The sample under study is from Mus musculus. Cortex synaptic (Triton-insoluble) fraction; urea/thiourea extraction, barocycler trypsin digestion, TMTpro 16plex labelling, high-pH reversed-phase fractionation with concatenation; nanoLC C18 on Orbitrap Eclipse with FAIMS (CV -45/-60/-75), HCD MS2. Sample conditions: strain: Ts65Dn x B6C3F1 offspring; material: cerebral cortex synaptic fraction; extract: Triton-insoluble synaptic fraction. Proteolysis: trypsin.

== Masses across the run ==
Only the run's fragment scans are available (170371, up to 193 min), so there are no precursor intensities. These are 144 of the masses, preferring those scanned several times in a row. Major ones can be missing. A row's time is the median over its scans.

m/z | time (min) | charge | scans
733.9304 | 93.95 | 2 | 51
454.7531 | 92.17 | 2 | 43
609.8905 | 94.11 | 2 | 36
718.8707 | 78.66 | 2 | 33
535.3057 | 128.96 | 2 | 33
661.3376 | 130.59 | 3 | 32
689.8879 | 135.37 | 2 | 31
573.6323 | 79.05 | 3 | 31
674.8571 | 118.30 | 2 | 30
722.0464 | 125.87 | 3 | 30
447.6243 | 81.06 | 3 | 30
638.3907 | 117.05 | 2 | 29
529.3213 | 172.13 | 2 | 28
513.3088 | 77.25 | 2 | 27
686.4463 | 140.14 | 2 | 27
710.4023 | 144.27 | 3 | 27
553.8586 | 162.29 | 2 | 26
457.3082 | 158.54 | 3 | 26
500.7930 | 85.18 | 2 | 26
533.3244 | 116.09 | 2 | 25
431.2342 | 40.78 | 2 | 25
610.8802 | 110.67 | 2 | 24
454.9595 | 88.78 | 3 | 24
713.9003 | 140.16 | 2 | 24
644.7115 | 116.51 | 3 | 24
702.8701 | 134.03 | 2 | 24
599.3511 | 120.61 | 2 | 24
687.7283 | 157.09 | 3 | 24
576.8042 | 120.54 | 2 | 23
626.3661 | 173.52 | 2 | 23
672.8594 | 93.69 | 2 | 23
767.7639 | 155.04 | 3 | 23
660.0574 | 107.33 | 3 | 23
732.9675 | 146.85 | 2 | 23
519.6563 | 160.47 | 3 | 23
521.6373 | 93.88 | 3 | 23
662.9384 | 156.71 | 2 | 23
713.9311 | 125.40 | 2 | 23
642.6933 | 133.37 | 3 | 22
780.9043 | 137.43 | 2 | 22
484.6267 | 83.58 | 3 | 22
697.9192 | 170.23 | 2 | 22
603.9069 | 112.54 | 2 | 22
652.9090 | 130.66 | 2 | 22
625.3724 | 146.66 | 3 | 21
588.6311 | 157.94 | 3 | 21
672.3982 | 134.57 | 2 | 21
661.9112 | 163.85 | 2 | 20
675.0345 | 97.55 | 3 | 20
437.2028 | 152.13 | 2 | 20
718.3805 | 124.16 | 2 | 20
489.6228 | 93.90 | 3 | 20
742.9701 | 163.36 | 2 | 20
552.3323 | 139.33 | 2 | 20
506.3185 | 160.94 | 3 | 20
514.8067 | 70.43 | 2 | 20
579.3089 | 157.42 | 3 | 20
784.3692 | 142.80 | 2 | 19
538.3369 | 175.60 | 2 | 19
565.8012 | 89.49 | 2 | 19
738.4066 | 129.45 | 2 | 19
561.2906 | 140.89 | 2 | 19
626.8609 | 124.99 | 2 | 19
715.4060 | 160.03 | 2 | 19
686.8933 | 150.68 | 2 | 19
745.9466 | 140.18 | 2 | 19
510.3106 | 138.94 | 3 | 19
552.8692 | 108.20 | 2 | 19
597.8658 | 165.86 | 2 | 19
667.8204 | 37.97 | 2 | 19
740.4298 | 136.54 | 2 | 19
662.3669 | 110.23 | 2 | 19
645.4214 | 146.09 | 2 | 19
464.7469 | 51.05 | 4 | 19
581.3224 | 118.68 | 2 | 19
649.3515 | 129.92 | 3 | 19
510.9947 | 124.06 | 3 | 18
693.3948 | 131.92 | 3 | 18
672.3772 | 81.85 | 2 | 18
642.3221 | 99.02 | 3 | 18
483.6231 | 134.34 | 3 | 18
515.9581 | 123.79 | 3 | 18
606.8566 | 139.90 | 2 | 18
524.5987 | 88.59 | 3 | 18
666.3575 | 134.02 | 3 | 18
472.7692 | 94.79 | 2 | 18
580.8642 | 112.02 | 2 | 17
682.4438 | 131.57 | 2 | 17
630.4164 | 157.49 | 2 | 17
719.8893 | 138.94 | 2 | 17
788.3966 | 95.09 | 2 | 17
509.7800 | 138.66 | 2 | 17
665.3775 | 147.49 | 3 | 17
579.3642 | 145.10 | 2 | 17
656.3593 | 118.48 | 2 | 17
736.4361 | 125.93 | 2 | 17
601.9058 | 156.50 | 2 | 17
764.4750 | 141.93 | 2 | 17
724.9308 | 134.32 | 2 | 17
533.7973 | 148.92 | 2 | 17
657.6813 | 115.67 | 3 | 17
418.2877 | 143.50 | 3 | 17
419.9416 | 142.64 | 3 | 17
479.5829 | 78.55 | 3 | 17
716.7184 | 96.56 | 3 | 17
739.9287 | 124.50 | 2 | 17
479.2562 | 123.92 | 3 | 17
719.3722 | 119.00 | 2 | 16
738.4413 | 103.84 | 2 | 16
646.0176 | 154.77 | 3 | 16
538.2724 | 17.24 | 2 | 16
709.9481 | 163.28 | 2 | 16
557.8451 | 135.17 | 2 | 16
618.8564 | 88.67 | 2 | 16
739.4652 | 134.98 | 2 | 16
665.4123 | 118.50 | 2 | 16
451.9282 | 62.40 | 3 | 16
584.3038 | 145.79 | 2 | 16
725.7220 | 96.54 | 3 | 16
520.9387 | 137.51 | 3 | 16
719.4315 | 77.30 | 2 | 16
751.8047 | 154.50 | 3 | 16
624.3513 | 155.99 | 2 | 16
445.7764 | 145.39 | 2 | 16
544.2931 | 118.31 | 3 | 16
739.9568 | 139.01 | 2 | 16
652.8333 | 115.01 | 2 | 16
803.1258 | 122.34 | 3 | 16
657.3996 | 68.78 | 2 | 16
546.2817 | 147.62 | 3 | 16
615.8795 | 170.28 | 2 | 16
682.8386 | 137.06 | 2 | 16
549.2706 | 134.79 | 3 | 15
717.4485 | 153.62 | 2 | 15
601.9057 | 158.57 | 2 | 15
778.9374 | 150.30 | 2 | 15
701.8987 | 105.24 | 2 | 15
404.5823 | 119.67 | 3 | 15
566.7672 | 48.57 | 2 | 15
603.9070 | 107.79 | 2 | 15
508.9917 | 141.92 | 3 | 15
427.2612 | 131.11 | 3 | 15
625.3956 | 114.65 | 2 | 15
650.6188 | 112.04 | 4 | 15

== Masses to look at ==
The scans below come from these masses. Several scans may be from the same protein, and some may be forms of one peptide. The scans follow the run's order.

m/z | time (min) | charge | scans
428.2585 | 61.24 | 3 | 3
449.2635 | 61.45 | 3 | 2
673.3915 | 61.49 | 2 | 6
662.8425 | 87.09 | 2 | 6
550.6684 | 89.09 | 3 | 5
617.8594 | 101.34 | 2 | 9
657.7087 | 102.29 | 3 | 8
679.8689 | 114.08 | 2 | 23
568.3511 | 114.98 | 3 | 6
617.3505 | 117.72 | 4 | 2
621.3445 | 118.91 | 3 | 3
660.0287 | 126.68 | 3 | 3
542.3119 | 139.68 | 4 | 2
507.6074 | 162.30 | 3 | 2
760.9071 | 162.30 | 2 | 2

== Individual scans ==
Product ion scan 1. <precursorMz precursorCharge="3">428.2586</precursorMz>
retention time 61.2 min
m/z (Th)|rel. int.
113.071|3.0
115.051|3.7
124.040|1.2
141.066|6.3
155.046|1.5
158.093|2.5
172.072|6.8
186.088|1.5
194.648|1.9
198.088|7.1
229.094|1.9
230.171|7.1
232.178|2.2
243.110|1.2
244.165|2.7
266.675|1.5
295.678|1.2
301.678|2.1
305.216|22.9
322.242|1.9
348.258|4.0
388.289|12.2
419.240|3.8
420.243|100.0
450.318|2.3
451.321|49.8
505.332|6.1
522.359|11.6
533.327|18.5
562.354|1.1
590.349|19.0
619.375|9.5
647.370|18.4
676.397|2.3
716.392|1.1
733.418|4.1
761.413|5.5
Peak assignments: int. GG 115.051; int. NA-CO 158.093; int. GN 172.072; int. NA 186.088; int. GGN 229.094; int. GNA 243.110; tag ion 305.216; b1 420.243; y1 451.321; a2 505.332; y2 522.359; b2 533.327; a3 562.354; b3 590.349; y3-NH3 619.375; b4 647.370; y4-NH3 676.397; y5-NH3 733.418; b5 761.413
First choice: [TMTpro]-DLGGNAK[TMTpro] [very strong]

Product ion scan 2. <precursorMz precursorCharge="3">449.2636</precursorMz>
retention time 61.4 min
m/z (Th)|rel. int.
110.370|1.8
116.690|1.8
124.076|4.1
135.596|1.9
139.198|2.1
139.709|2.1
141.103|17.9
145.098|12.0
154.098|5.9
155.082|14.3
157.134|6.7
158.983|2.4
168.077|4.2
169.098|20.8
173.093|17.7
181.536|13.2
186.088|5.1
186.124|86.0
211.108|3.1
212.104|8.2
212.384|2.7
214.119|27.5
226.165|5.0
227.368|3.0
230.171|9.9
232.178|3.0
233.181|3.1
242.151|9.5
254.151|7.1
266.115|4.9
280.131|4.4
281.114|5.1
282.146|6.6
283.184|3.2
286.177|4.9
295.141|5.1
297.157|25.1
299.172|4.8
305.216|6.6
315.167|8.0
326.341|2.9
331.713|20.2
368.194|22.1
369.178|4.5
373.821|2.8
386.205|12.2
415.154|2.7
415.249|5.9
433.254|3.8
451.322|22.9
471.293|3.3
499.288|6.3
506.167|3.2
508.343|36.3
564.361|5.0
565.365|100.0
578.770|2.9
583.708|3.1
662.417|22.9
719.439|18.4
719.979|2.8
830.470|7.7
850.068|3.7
Peak assignments: int. TA-CO 145.098; int. GP 155.082; int. TA 173.093; int. QG 186.088; a2 186.124; int. GPG 212.104; b2 214.119; y1²⁺ 226.165; int. IQ 242.151; y3²⁺ 283.184; int. TAI 286.177; b3-H2O 297.157; int. IQG 299.172; tag ion 305.216; b3 315.167; y4²⁺ 331.713; b4-H2O 368.194; b4-NH3 369.178; b4 386.205; y1 451.322; a5 471.293; b5 499.288; y2 508.343; y3 565.365; y4 662.417; y5 719.439; y6-NH3 830.470
First choice: NVTAIQGPGGK[TMTpro] [very strong]

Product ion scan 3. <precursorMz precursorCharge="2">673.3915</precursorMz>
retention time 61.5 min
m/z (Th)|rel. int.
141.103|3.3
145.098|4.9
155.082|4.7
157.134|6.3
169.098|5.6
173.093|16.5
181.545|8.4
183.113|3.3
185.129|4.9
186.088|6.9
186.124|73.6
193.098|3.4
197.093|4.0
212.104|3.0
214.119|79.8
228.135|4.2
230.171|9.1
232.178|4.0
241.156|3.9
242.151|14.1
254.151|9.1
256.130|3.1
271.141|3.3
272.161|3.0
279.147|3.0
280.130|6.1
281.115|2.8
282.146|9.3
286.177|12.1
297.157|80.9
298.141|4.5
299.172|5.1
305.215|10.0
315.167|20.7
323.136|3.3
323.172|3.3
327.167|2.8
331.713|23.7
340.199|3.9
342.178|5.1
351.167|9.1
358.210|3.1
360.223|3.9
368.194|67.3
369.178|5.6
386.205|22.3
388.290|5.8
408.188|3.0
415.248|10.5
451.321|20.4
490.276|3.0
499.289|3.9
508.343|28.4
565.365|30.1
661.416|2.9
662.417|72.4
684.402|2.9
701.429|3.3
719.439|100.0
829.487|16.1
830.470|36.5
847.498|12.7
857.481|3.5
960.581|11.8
The same neutral mass as scan 2, in a different charge state and at about the same time. Shared peaks include that scan's b3, b4, b5, y1, y2, y3, y4 and y5.
Peak assignments: int. TA-CO 145.098; int. GP 155.082; int. AI-CO 157.134; int. TA 173.093; int. AI 185.129; int. QG 186.088; a2 186.124; b2-NH3 197.093; int. GPG 212.104; b2 214.119; int. IQ 242.151; int. VTA-H2O 254.151; int. VTA 272.161; int. TAI 286.177; b3-H2O 297.157; b3-NH3 298.141; int. IQG 299.172; tag ion 305.215; b3 315.167; a4 358.210; y5²⁺ 360.223; b4-H2O 368.194; b4-NH3 369.178; b4 386.205; y1 451.321; b5 499.289; y2 508.343; y3 565.365; y4 662.417; y5 719.439; y6-NH3 830.470; y6 847.498; y7 960.581
First choice: NVTAIQGPGGK[TMTpro] [very strong]

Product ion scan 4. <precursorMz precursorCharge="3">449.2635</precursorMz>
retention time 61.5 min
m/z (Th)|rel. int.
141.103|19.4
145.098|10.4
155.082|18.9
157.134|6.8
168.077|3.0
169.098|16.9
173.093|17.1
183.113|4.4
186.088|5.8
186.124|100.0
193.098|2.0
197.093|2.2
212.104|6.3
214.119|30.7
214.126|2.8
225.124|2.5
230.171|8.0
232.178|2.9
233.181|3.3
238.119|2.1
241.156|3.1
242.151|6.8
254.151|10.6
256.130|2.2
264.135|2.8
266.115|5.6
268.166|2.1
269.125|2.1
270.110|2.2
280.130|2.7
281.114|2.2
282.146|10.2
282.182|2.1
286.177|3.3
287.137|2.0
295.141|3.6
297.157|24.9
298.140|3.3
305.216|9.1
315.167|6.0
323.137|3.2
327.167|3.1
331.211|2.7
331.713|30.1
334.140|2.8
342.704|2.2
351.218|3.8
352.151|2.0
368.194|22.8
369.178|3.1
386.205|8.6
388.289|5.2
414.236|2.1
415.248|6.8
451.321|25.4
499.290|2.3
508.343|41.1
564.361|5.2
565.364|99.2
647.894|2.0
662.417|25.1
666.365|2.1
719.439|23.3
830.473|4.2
Same neutral mass as scan 3, in a different charge state and at about the same time. Recurring here: that scan's b3, b4, b5, y1, y2, y3, y4 and y5.
Peak assignments: int. TA-CO 145.098; int. GP 155.082; int. TA 173.093; int. QG 186.088; a2 186.124; b2-NH3 197.093; int. GPG 212.104; b2 214.119; int. IQ 242.151; int. TAI-H2O 268.166; int. GPGG 269.125; int. TAI 286.177; b3-H2O 297.157; b3-NH3 298.140; tag ion 305.216; b3 315.167; y4²⁺ 331.713; b4-H2O 368.194; b4-NH3 369.178; b4 386.205; int. TAIQ 414.236; y1 451.321; b5 499.290; y2 508.343; y3 565.364; y4 662.417; b7-H2O 666.365; y5 719.439; y6-NH3 830.473
First choice: NVTAIQGPGGK[TMTpro] [very strong]

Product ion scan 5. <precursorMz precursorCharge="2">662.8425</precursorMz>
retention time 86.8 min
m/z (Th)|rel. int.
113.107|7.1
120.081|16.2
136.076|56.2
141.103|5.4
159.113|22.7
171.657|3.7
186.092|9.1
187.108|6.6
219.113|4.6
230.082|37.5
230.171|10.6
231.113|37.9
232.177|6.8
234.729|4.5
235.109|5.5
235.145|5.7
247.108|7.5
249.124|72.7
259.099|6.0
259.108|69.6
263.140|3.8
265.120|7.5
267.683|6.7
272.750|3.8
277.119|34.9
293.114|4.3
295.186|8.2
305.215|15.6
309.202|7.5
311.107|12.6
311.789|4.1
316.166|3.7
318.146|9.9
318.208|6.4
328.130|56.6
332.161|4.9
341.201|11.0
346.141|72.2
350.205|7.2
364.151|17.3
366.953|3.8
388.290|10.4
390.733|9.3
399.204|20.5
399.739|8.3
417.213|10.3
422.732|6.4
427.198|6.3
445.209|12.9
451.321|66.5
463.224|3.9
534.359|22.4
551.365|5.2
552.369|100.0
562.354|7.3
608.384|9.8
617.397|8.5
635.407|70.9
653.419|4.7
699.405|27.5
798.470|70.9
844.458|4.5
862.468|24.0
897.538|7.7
Peak assignments: imm F 120.081; imm Y 136.076; int. SV-CO 159.113; int. SV 187.108; int. FS 235.109; int. VY-CO 235.145; a2 249.124; b2-H2O 259.108; int. VY 263.140; b2 277.119; tag ion 305.215; int. YM[Oxidation] 311.107; b3-H2O 346.141; b3 364.151; y4-H2O²⁺ 422.732; b4-H2O 445.209; y1 451.321; b4 463.224; y2-H2O 534.359; y2 552.369; y3-CH4SO 635.407; y3 699.405; y4-CH4SO 798.470; y4-H2O 844.458; y4 862.468; y5-CH4SO 897.538
First choice: EFSVYM[Oxidation]TK[TMTpro] [very strong]

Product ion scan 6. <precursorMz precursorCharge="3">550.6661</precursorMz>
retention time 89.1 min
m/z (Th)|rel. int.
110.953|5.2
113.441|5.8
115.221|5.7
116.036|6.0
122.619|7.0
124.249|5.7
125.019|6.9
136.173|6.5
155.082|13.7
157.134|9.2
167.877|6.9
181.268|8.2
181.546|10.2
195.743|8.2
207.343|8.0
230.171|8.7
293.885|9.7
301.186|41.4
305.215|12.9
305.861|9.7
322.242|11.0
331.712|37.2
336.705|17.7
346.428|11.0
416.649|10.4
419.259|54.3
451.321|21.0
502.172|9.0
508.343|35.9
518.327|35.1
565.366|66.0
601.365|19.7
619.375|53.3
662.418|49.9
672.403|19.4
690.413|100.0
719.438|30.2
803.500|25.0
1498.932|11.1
Compared with scan 2, this peptide measures about 304.21 Da heavier. The peaks in common include that scan's y1, y2, y3, y4, y4²⁺ and y5. Shifted by that mass: that scan's b2 to 518.327, b3 to 619.375, b4 to 690.413, b5 to 803.500.
Peak assignments: int. GP 155.082; tag ion 305.215; y4²⁺ 331.712; b1 419.259; y1 451.321; y2 508.343; b2 518.327; y3 565.366; b3-H2O 601.365; b3 619.375; y4 662.418; b4-H2O 672.403; b4 690.413; y5 719.438; b5 803.500
First choice: [TMTpro]-NVTAIQGPGGK[TMTpro] [very strong]

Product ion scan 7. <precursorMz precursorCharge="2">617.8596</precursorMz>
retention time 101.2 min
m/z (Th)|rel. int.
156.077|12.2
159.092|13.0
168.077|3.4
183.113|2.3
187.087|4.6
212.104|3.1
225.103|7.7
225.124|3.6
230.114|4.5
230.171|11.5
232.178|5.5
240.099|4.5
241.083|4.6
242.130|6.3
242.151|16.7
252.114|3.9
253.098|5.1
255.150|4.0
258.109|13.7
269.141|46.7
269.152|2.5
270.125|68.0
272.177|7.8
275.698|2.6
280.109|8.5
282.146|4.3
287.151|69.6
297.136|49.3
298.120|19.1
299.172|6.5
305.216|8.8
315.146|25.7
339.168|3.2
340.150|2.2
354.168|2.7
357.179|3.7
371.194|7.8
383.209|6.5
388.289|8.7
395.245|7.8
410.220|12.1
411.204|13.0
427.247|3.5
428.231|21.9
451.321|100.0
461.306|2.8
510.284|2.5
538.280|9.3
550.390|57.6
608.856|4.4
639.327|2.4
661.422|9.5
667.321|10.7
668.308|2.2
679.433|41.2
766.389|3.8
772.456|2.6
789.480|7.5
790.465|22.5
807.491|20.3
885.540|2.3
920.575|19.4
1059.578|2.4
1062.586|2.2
Peak assignments: imm W 159.092; int. QE-CO 230.114; int. QE-H2O 240.099; int. LQ 242.151; int. QE 258.109; a2 287.151; b2-H2O 297.136; b2-NH3 298.120; tag ion 305.216; b2 315.146; int. QEV-H2O 339.168; int. QEV 357.179; int. LQE 371.194; y4-H2O²⁺ 395.245; b3-H2O 410.220; b3-NH3 411.204; b3 428.231; y1 451.321; b4-H2O 538.280; y2 550.390; parent-H2O²⁺ 608.856; y3-H2O 661.422; b5-H2O 667.321; b5-NH3 668.308; y3 679.433; b6-H2O 766.389; y4-H2O 789.480; y4-NH3 790.465; y4 807.491; y5 920.575
First choice: QWLQEVK[TMTpro] [very strong]

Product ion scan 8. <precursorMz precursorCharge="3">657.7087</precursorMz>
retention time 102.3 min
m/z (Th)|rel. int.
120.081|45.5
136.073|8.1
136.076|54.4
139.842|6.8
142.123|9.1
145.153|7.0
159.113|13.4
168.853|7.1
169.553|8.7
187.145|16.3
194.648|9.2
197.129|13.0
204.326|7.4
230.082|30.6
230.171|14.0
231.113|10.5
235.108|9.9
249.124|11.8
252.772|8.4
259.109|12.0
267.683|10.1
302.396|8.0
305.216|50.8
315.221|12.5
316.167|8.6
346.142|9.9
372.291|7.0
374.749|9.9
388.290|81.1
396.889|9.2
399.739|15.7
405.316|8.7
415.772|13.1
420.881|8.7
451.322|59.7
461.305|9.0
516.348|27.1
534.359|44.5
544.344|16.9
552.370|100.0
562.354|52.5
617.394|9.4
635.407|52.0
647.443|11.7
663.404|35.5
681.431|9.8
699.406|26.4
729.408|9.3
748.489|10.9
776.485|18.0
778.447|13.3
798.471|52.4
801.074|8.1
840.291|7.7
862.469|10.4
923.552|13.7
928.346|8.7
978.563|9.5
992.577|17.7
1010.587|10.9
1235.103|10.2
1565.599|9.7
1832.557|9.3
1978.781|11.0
Against scan 5, the neutral mass is about 646.43 Da heavier. The peaks in common include that scan's y1, y2, y3 and y4. Shifted by that mass: scan 5's b2 to 923.552 (b5 here), b3 to 1010.587 (b6 here).
Peak assignments: imm F 120.081; imm Y 136.076; a2 187.145; b2-H2O 197.129; y2-H2O²⁺ 267.683; tag ion 305.216; b3-H2O²⁺ 315.221; y1 451.322; y2-H2O 534.359; y2 552.370; y3-CH4SO 635.407; b3 647.443; int. TK[TMTpro]E 663.404; y3 699.406; a4 748.489; b4 776.485; y4-CH4SO 798.471; y4 862.469; b5 923.552; b6-H2O 992.577; b6 1010.587
First choice: LTK[TMTpro]EFSVYM[Oxidation]TK[TMTpro] [very strong]

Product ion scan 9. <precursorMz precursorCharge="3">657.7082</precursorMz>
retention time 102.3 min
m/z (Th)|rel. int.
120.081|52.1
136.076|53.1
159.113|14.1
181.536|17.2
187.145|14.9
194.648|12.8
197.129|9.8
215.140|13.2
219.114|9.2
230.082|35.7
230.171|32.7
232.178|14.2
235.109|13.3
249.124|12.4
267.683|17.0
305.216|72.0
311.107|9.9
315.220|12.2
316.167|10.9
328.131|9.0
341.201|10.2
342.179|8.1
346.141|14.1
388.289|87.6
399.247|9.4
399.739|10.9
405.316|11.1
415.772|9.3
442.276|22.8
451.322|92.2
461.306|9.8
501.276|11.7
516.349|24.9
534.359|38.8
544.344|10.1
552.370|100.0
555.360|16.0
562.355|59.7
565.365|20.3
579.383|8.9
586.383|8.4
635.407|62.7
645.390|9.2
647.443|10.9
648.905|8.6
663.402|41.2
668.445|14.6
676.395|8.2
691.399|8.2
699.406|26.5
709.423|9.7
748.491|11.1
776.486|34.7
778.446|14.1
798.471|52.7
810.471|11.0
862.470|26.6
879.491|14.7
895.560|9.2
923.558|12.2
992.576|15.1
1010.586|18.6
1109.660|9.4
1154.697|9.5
The same precursor as scan 8 and at about the same time. Shared peaks include scan 8's b3, b4, b5, b6, y1, y2, y3 and y4.
Peak assignments: imm F 120.081; imm Y 136.076; a2 187.145; b2-H2O 197.129; b2 215.140; y2-H2O²⁺ 267.683; tag ion 305.216; b3-H2O²⁺ 315.220; y3-H2O²⁺ 341.201; y1 451.322; y2-H2O 534.359; y2 552.370; y3-CH4SO 635.407; int. TK[TMTpro]E-H2O 645.390; b3 647.443; int. TK[TMTpro]E 663.402; y3 699.406; int. K[TMTpro]EF 709.423; a4 748.491; b4 776.486; y4-CH4SO 798.471; int. TK[TMTpro]EF 810.471; y4 862.470; a5 895.560; b5 923.558; b6-H2O 992.576; b6 1010.586; b7 1109.660
First choice: LTK[TMTpro]EFSVYM[Oxidation]TK[TMTpro] [very strong]

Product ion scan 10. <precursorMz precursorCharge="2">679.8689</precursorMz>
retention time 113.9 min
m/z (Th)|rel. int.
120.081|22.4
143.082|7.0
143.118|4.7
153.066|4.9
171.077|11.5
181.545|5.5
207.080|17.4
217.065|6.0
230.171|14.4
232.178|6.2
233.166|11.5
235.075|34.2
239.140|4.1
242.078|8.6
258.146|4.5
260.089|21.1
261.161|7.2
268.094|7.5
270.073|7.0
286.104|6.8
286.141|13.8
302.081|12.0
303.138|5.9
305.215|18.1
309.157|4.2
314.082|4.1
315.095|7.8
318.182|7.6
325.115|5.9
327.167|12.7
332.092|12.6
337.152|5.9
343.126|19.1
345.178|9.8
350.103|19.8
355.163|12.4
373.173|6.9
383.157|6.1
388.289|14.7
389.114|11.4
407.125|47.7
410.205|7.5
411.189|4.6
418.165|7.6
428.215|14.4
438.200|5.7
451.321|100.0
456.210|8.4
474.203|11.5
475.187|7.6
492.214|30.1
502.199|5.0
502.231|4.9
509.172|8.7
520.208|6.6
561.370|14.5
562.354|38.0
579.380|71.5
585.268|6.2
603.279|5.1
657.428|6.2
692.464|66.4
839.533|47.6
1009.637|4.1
Peak assignments: imm F 120.081; b2-CH4SO 171.077; a2 207.080; b2-H2O 217.065; int. LF-CO 233.166; b2 235.075; int. SDG-H2O 242.078; int. SDG 260.089; int. LF 261.161; b3-CH4SO 286.104; int. DGL 286.141; tag ion 305.215; int. GLF 318.182; b3-H2O 332.092; b4-CH4SO 343.126; b3 350.103; int. SDGL 373.173; b4-H2O 389.114; b4 407.125; y1 451.321; b5-CH4SO 456.210; a5 492.214; b5-H2O 502.199; b5 520.208; y2-H2O 561.370; y2-NH3 562.354; y2 579.380; b6-CH4SO 603.279; y3 692.464; y4 839.533; y6 1009.637
First choice: M[Oxidation]SDGLFLQK[TMTpro] [very strong]

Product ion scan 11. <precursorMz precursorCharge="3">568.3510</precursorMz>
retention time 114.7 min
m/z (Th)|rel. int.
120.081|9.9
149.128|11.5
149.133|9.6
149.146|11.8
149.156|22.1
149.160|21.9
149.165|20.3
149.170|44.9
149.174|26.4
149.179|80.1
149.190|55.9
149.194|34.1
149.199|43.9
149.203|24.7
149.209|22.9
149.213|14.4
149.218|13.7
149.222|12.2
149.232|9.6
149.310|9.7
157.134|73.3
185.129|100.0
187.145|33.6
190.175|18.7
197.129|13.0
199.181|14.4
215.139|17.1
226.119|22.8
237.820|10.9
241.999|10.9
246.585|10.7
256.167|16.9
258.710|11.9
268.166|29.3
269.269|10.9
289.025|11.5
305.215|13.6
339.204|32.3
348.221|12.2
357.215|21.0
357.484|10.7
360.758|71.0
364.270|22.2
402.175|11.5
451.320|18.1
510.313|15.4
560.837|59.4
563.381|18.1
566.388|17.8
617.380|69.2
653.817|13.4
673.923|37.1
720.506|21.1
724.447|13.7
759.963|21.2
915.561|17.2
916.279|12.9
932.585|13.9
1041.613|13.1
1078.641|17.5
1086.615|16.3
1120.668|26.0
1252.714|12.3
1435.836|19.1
Peak assignments: a2 157.134; b2 185.129; int. TI-CO 187.145; int. TI-H2O 197.129; int. TI 215.139; b3 256.167; tag ion 305.215; b4-H2O 339.204; b4 357.215; y3²⁺ 360.758; y1 451.320; y6²⁺ 510.313; y7²⁺ 560.837; y8²⁺ 617.380; y9²⁺ 673.923; y3 720.506; y10²⁺ 724.447; y11²⁺ 759.963; y5-NH3 915.561; y5 932.585; y7 1120.668
First choice: IAATILTSPDLRK[TMTpro] [very strong]

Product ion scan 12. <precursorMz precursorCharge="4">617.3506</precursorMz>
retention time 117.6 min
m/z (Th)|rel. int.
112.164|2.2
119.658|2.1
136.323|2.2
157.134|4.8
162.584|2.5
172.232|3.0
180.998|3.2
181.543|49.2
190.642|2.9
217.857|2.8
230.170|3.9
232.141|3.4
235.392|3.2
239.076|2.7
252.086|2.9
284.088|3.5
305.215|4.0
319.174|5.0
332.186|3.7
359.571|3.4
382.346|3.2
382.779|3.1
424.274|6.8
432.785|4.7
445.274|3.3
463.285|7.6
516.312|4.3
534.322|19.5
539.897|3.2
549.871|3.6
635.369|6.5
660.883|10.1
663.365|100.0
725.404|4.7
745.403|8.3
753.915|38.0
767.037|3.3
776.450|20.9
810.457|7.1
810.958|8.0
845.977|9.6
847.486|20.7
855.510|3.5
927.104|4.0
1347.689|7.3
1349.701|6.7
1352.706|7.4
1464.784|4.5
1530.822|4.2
Peak assignments: y2 232.141; tag ion 305.215; y3 319.174; y5-NH3²⁺ 424.274; y5²⁺ 432.785; b2-H2O 445.274; b2 463.285; b3-H2O 516.312; b3 534.322; a4 635.369; y9²⁺ 660.883; b4 663.365; y10²⁺ 725.404; y11-NH3²⁺ 745.403; y11²⁺ 753.915; b5 776.450; y12²⁺ 810.457; y12²⁺ iso1 810.958; y13²⁺ 845.977; b6 847.486
First choice: [TMTpro]-ASAELALGENNEVLK[TMTpro]SGR [very strong]

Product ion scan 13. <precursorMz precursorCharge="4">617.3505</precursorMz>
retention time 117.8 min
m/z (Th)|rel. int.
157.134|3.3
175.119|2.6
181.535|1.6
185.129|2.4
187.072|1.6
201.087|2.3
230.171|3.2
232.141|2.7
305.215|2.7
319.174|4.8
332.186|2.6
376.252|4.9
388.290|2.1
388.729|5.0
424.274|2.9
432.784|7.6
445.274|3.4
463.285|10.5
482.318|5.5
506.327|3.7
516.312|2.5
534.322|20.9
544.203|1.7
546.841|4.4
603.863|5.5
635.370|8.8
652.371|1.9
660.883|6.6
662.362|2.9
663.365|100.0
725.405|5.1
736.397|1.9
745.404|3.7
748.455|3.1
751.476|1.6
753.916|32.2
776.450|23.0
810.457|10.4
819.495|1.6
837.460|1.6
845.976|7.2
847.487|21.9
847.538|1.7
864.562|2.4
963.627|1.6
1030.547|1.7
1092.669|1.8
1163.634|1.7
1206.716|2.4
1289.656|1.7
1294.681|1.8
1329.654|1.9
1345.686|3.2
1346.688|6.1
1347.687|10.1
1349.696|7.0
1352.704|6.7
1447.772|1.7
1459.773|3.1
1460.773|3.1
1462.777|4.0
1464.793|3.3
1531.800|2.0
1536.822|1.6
Same precursor as scan 12 and at about the same time. The peaks in common include that scan's y2, y3, y5²⁺, y9²⁺, y10²⁺, y11²⁺, y12²⁺ and y13²⁺.
Peak assignments: int. LA-CO 157.134; y1 175.119; int. LA 185.129; int. GE 187.072; int. AE 201.087; y2 232.141; tag ion 305.215; y3 319.174; b1 376.252; y5-NH3²⁺ 424.274; y5²⁺ 432.784; b2-H2O 445.274; b2 463.285; y6²⁺ 482.318; a3 506.327; b3-H2O 516.312; b3 534.322; y7²⁺ 546.841; y8²⁺ 603.863; a4 635.370; y9-NH3²⁺ 652.371; y9²⁺ 660.883; b4 663.365; y10²⁺ 725.405; y11-NH3²⁺ 745.404; a5 748.455; y4 751.476; y11²⁺ 753.916; b5 776.450; y12²⁺ 810.457; a6 819.495; y13-NH3²⁺ 837.460; y13²⁺ 845.976; b6 847.487; y5-NH3 847.538; y5 864.562; y6 963.627; y7 1092.669; y8 1206.716
First choice: [TMTpro]-ASAELALGENNEVLK[TMTpro]SGR [very strong]

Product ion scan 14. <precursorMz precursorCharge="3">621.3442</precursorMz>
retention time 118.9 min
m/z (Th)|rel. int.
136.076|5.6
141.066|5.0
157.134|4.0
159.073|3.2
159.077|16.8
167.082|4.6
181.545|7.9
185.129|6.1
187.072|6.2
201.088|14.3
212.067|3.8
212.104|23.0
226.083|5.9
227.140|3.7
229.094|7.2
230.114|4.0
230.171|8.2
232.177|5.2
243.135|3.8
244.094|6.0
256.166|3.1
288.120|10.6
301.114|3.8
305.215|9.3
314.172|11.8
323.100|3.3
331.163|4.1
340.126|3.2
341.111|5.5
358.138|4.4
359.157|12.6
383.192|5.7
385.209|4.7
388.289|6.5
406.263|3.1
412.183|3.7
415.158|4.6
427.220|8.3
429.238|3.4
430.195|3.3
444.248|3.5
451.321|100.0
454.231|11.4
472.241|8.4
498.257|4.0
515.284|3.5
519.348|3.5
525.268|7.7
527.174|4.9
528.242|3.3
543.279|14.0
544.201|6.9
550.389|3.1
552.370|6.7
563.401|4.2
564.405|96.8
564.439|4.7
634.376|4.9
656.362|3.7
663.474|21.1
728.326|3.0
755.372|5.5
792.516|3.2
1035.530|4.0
Peak assignments: b2-H2O 141.066; int. LA-CO 157.134; b2 159.077; int. LA 185.129; int. GE 187.072; int. AE 201.088; b3-H2O 212.104; int. EN-H2O 226.083; int. NN 229.094; b3 230.114; int. EL 243.135; int. EN 244.094; int. SAE 288.120; int. GEN 301.114; tag ion 305.215; int. AEL 314.172; a4 331.163; int. ENN-H2O 340.126; int. ENN 358.138; b4 359.157; int. AELA 385.209; int. GENN 415.158; a5 444.248; y1 451.321; b5-H2O 454.231; b5 472.241; a6 515.284; b6-H2O 525.268; b6 543.279; y2 564.405; b7 656.362; y3 663.474; y4 792.516
First choice: ASAELALGENNEVLK[TMTpro] [very strong]

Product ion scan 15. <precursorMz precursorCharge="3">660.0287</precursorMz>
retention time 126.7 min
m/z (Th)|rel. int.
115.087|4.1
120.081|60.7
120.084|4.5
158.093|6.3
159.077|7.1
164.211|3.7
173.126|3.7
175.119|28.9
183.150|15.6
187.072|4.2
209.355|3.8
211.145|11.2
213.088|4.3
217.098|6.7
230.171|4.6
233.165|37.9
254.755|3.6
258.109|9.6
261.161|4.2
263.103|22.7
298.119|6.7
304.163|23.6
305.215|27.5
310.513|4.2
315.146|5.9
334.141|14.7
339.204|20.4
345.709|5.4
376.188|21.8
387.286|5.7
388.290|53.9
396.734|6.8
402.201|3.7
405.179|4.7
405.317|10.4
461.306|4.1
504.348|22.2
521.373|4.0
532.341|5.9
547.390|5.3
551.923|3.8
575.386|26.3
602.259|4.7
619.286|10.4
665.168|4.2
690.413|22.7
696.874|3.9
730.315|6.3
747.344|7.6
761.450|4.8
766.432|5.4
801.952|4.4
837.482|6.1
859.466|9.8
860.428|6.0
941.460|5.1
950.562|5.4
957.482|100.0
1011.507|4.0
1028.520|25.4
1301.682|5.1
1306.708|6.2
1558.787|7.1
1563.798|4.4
Peak assignments: imm F 120.081; y1-NH3 158.093; int. DA-CO 159.077; y1 175.119; int. PI-CO 183.150; int. DA 187.072; int. PI 211.145; a2 233.165; int. DAA 258.109; b2 261.161; int. FD 263.103; y2 304.163; tag ion 305.215; int. QW 315.146; int. FDA 334.141; int. PIQ 339.204; b3 376.188; int. FDAA 405.179; int. AK[TMTpro] 504.348; int. AAK[TMTpro] 575.386; y4-NH3 602.259; y4 619.286; int. DAAK[TMTpro] 690.413; y5-NH3 730.315; y5 747.344; y10²⁺ 766.432; y11²⁺ 801.952; y12²⁺ 859.466; y6 860.428; b6 950.562; y7 957.482; y8 1028.520
First choice: IFDAAK[TMTpro]APIQWEER [very strong]

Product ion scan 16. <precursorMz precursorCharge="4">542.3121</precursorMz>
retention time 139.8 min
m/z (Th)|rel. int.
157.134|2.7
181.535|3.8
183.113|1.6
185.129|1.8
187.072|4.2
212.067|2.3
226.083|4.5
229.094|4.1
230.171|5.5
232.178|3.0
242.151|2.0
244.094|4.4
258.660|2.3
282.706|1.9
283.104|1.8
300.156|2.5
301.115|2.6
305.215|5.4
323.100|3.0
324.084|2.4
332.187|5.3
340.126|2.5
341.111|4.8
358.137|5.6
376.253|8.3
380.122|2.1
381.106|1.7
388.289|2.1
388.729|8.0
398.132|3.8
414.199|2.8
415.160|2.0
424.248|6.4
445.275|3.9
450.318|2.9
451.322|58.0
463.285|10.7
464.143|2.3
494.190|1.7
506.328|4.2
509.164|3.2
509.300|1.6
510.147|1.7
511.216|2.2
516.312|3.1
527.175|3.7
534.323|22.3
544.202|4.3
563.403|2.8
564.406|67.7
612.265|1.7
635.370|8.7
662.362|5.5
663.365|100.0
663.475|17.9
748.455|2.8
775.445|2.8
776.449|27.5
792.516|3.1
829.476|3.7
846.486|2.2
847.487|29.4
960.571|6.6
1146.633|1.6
Against scan 14, this peptide measures about 304.21 Da heavier. Recurring here: that scan's y1, y2, y3 and y4. Shifted by that mass: scan 14's b2 to 463.285, b3 to 534.323, b4 to 663.365, b5 to 776.449, b6 to 847.487.
Peak assignments: int. LA-CO 157.134; int. LA 185.129; int. GE 187.072; int. EN-H2O 226.083; int. NN 229.094; int. ALG 242.151; int. EN 244.094; y2²⁺ 282.706; int. GEN-H2O 283.104; int. LGE 300.156; int. GEN 301.115; tag ion 305.215; int. ENN-H2O 340.126; int. ENN 358.137; b1 376.253; int. LGEN 414.199; int. GENN 415.160; b2-H2O 445.275; y1 451.322; b2 463.285; a3 506.328; b3-H2O 516.312; b3 534.323; y2 564.406; a4 635.370; b4 663.365; y3 663.475; a5 748.455; b5 776.449; y4 792.516; b6-H2O 829.476; b6 847.487; b7 960.571; b9 1146.633
First choice: [TMTpro]-ASAELALGENNEVLK[TMTpro] [very strong]

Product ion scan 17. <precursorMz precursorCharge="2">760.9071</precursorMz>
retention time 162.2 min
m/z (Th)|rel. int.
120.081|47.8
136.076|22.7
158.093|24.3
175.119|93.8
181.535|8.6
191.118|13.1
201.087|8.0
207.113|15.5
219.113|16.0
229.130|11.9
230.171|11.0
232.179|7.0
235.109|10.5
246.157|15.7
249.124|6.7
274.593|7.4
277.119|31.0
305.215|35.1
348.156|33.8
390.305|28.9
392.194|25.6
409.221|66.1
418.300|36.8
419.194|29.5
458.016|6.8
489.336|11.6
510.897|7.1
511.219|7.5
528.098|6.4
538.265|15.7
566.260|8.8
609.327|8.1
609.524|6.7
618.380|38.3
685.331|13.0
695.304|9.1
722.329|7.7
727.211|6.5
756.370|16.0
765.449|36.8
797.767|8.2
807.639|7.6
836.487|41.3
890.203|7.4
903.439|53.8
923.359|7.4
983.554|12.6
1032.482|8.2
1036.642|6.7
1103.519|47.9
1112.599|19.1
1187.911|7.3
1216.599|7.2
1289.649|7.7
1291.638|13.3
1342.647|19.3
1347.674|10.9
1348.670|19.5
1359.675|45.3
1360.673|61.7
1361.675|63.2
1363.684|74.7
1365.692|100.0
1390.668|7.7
Peak assignments: imm F 120.081; imm Y 136.076; y1-NH3 158.093; y1 175.119; int. FA-CO 191.118; int. AE 201.087; int. YA-CO 207.113; int. FA 219.113; y2-NH3 229.130; int. YA 235.109; y2 246.157; int. EF-CO 249.124; int. EF 277.119; tag ion 305.215; int. AEF 348.156; a1 390.305; y3-NH3 392.194; y3 409.221; b1 418.300; int. AEFA 419.194; b2 489.336; int. AFEY 511.219; y4 538.265; b3 618.380; y5 685.331; y6 756.370; b4 765.449; b5 836.487; y7 903.439; b6 983.554; y8 1032.482; y9 1103.519; b7 1112.599
First choice: [TMTpro]-IAEFAFEYAR [very strong]

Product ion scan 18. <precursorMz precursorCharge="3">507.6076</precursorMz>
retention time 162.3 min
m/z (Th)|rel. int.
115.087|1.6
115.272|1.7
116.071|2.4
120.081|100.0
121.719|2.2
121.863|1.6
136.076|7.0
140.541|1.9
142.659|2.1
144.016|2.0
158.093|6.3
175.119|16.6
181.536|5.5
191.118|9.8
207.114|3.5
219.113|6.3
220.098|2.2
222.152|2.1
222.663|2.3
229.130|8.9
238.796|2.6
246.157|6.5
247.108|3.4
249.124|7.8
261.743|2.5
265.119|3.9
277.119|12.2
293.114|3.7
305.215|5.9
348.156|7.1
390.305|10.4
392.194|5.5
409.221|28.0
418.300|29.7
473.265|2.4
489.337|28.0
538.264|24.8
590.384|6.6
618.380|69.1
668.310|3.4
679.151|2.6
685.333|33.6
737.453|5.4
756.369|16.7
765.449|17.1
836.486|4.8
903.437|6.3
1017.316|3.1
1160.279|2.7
The same neutral mass as scan 17, at another charge and at about the same time. Recurring here: that scan's b5, y1, y2, y3, y4, y5, y6 and y7.
Peak assignments: imm F 120.081; imm Y 136.076; y1-NH3 158.093; y1 175.119; int. FA-CO 191.118; int. FA 219.113; y2-NH3 229.130; y2 246.157; int. EF-CO 249.124; int. EY-CO 265.119; int. EF 277.119; int. EY 293.114; tag ion 305.215; int. AEF 348.156; a1 390.305; y3-NH3 392.194; y3 409.221; b1 418.300; b2 489.337; y4 538.264; a3 590.384; b3 618.380; y5-NH3 668.310; y5 685.333; a4 737.453; y6 756.369; b4 765.449; b5 836.486; y7 903.437
First choice: [TMTpro]-IAEFAFEYAR [very strong]

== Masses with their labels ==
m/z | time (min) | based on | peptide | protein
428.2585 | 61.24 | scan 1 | [TMTpro]-DLGGNAK[TMTpro] | Idh3a
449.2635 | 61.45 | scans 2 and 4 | NVTAIQGPGGK[TMTpro] | Idh3a
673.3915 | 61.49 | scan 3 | NVTAIQGPGGK[TMTpro] | Idh3a
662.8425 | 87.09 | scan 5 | EFSVYM[Oxidation]TK[TMTpro] | Got2
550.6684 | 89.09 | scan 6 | [TMTpro]-NVTAIQGPGGK[TMTpro] | Idh3a
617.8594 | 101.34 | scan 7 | QWLQEVK[TMTpro] | Got2
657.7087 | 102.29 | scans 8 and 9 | LTK[TMTpro]EFSVYM[Oxidation]TK[TMTpro] | Got2
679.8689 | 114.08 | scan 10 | M[Oxidation]SDGLFLQK[TMTpro] | Idh3a
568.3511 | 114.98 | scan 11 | IAATILTSPDLRK[TMTpro] | Got2
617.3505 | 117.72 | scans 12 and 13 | [TMTpro]-ASAELALGENNEVLK[TMTpro]SGR | Got2
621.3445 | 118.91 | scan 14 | ASAELALGENNEVLK[TMTpro] | Got2
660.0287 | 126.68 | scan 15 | IFDAAK[TMTpro]APIQWEER | Idh3a
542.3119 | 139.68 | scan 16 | [TMTpro]-ASAELALGENNEVLK[TMTpro] | Got2
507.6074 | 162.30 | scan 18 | [TMTpro]-IAEFAFEYAR | Idh3a
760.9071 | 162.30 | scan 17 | [TMTpro]-IAEFAFEYAR | Idh3a

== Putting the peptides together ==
- Scans 1, 2, 3, 4, 6, 10, 15, 17 and 18: 5 peptides of Isocitrate dehydrogenase [NAD] subunit alpha, mitochondrial (Idh3a, Q9D6R2). These scans cover residues 53-77, 179-188, 206-214 and 344-350 of its 366 residues.
- Scans 5, 7, 8, 9, 11, 12, 13, 14 and 16: 6 peptides of Aspartate aminotransferase, mitochondrial (Got2, P05202). These scans cover residues 108-125, 326-345 and 394-404 of its 430 residues.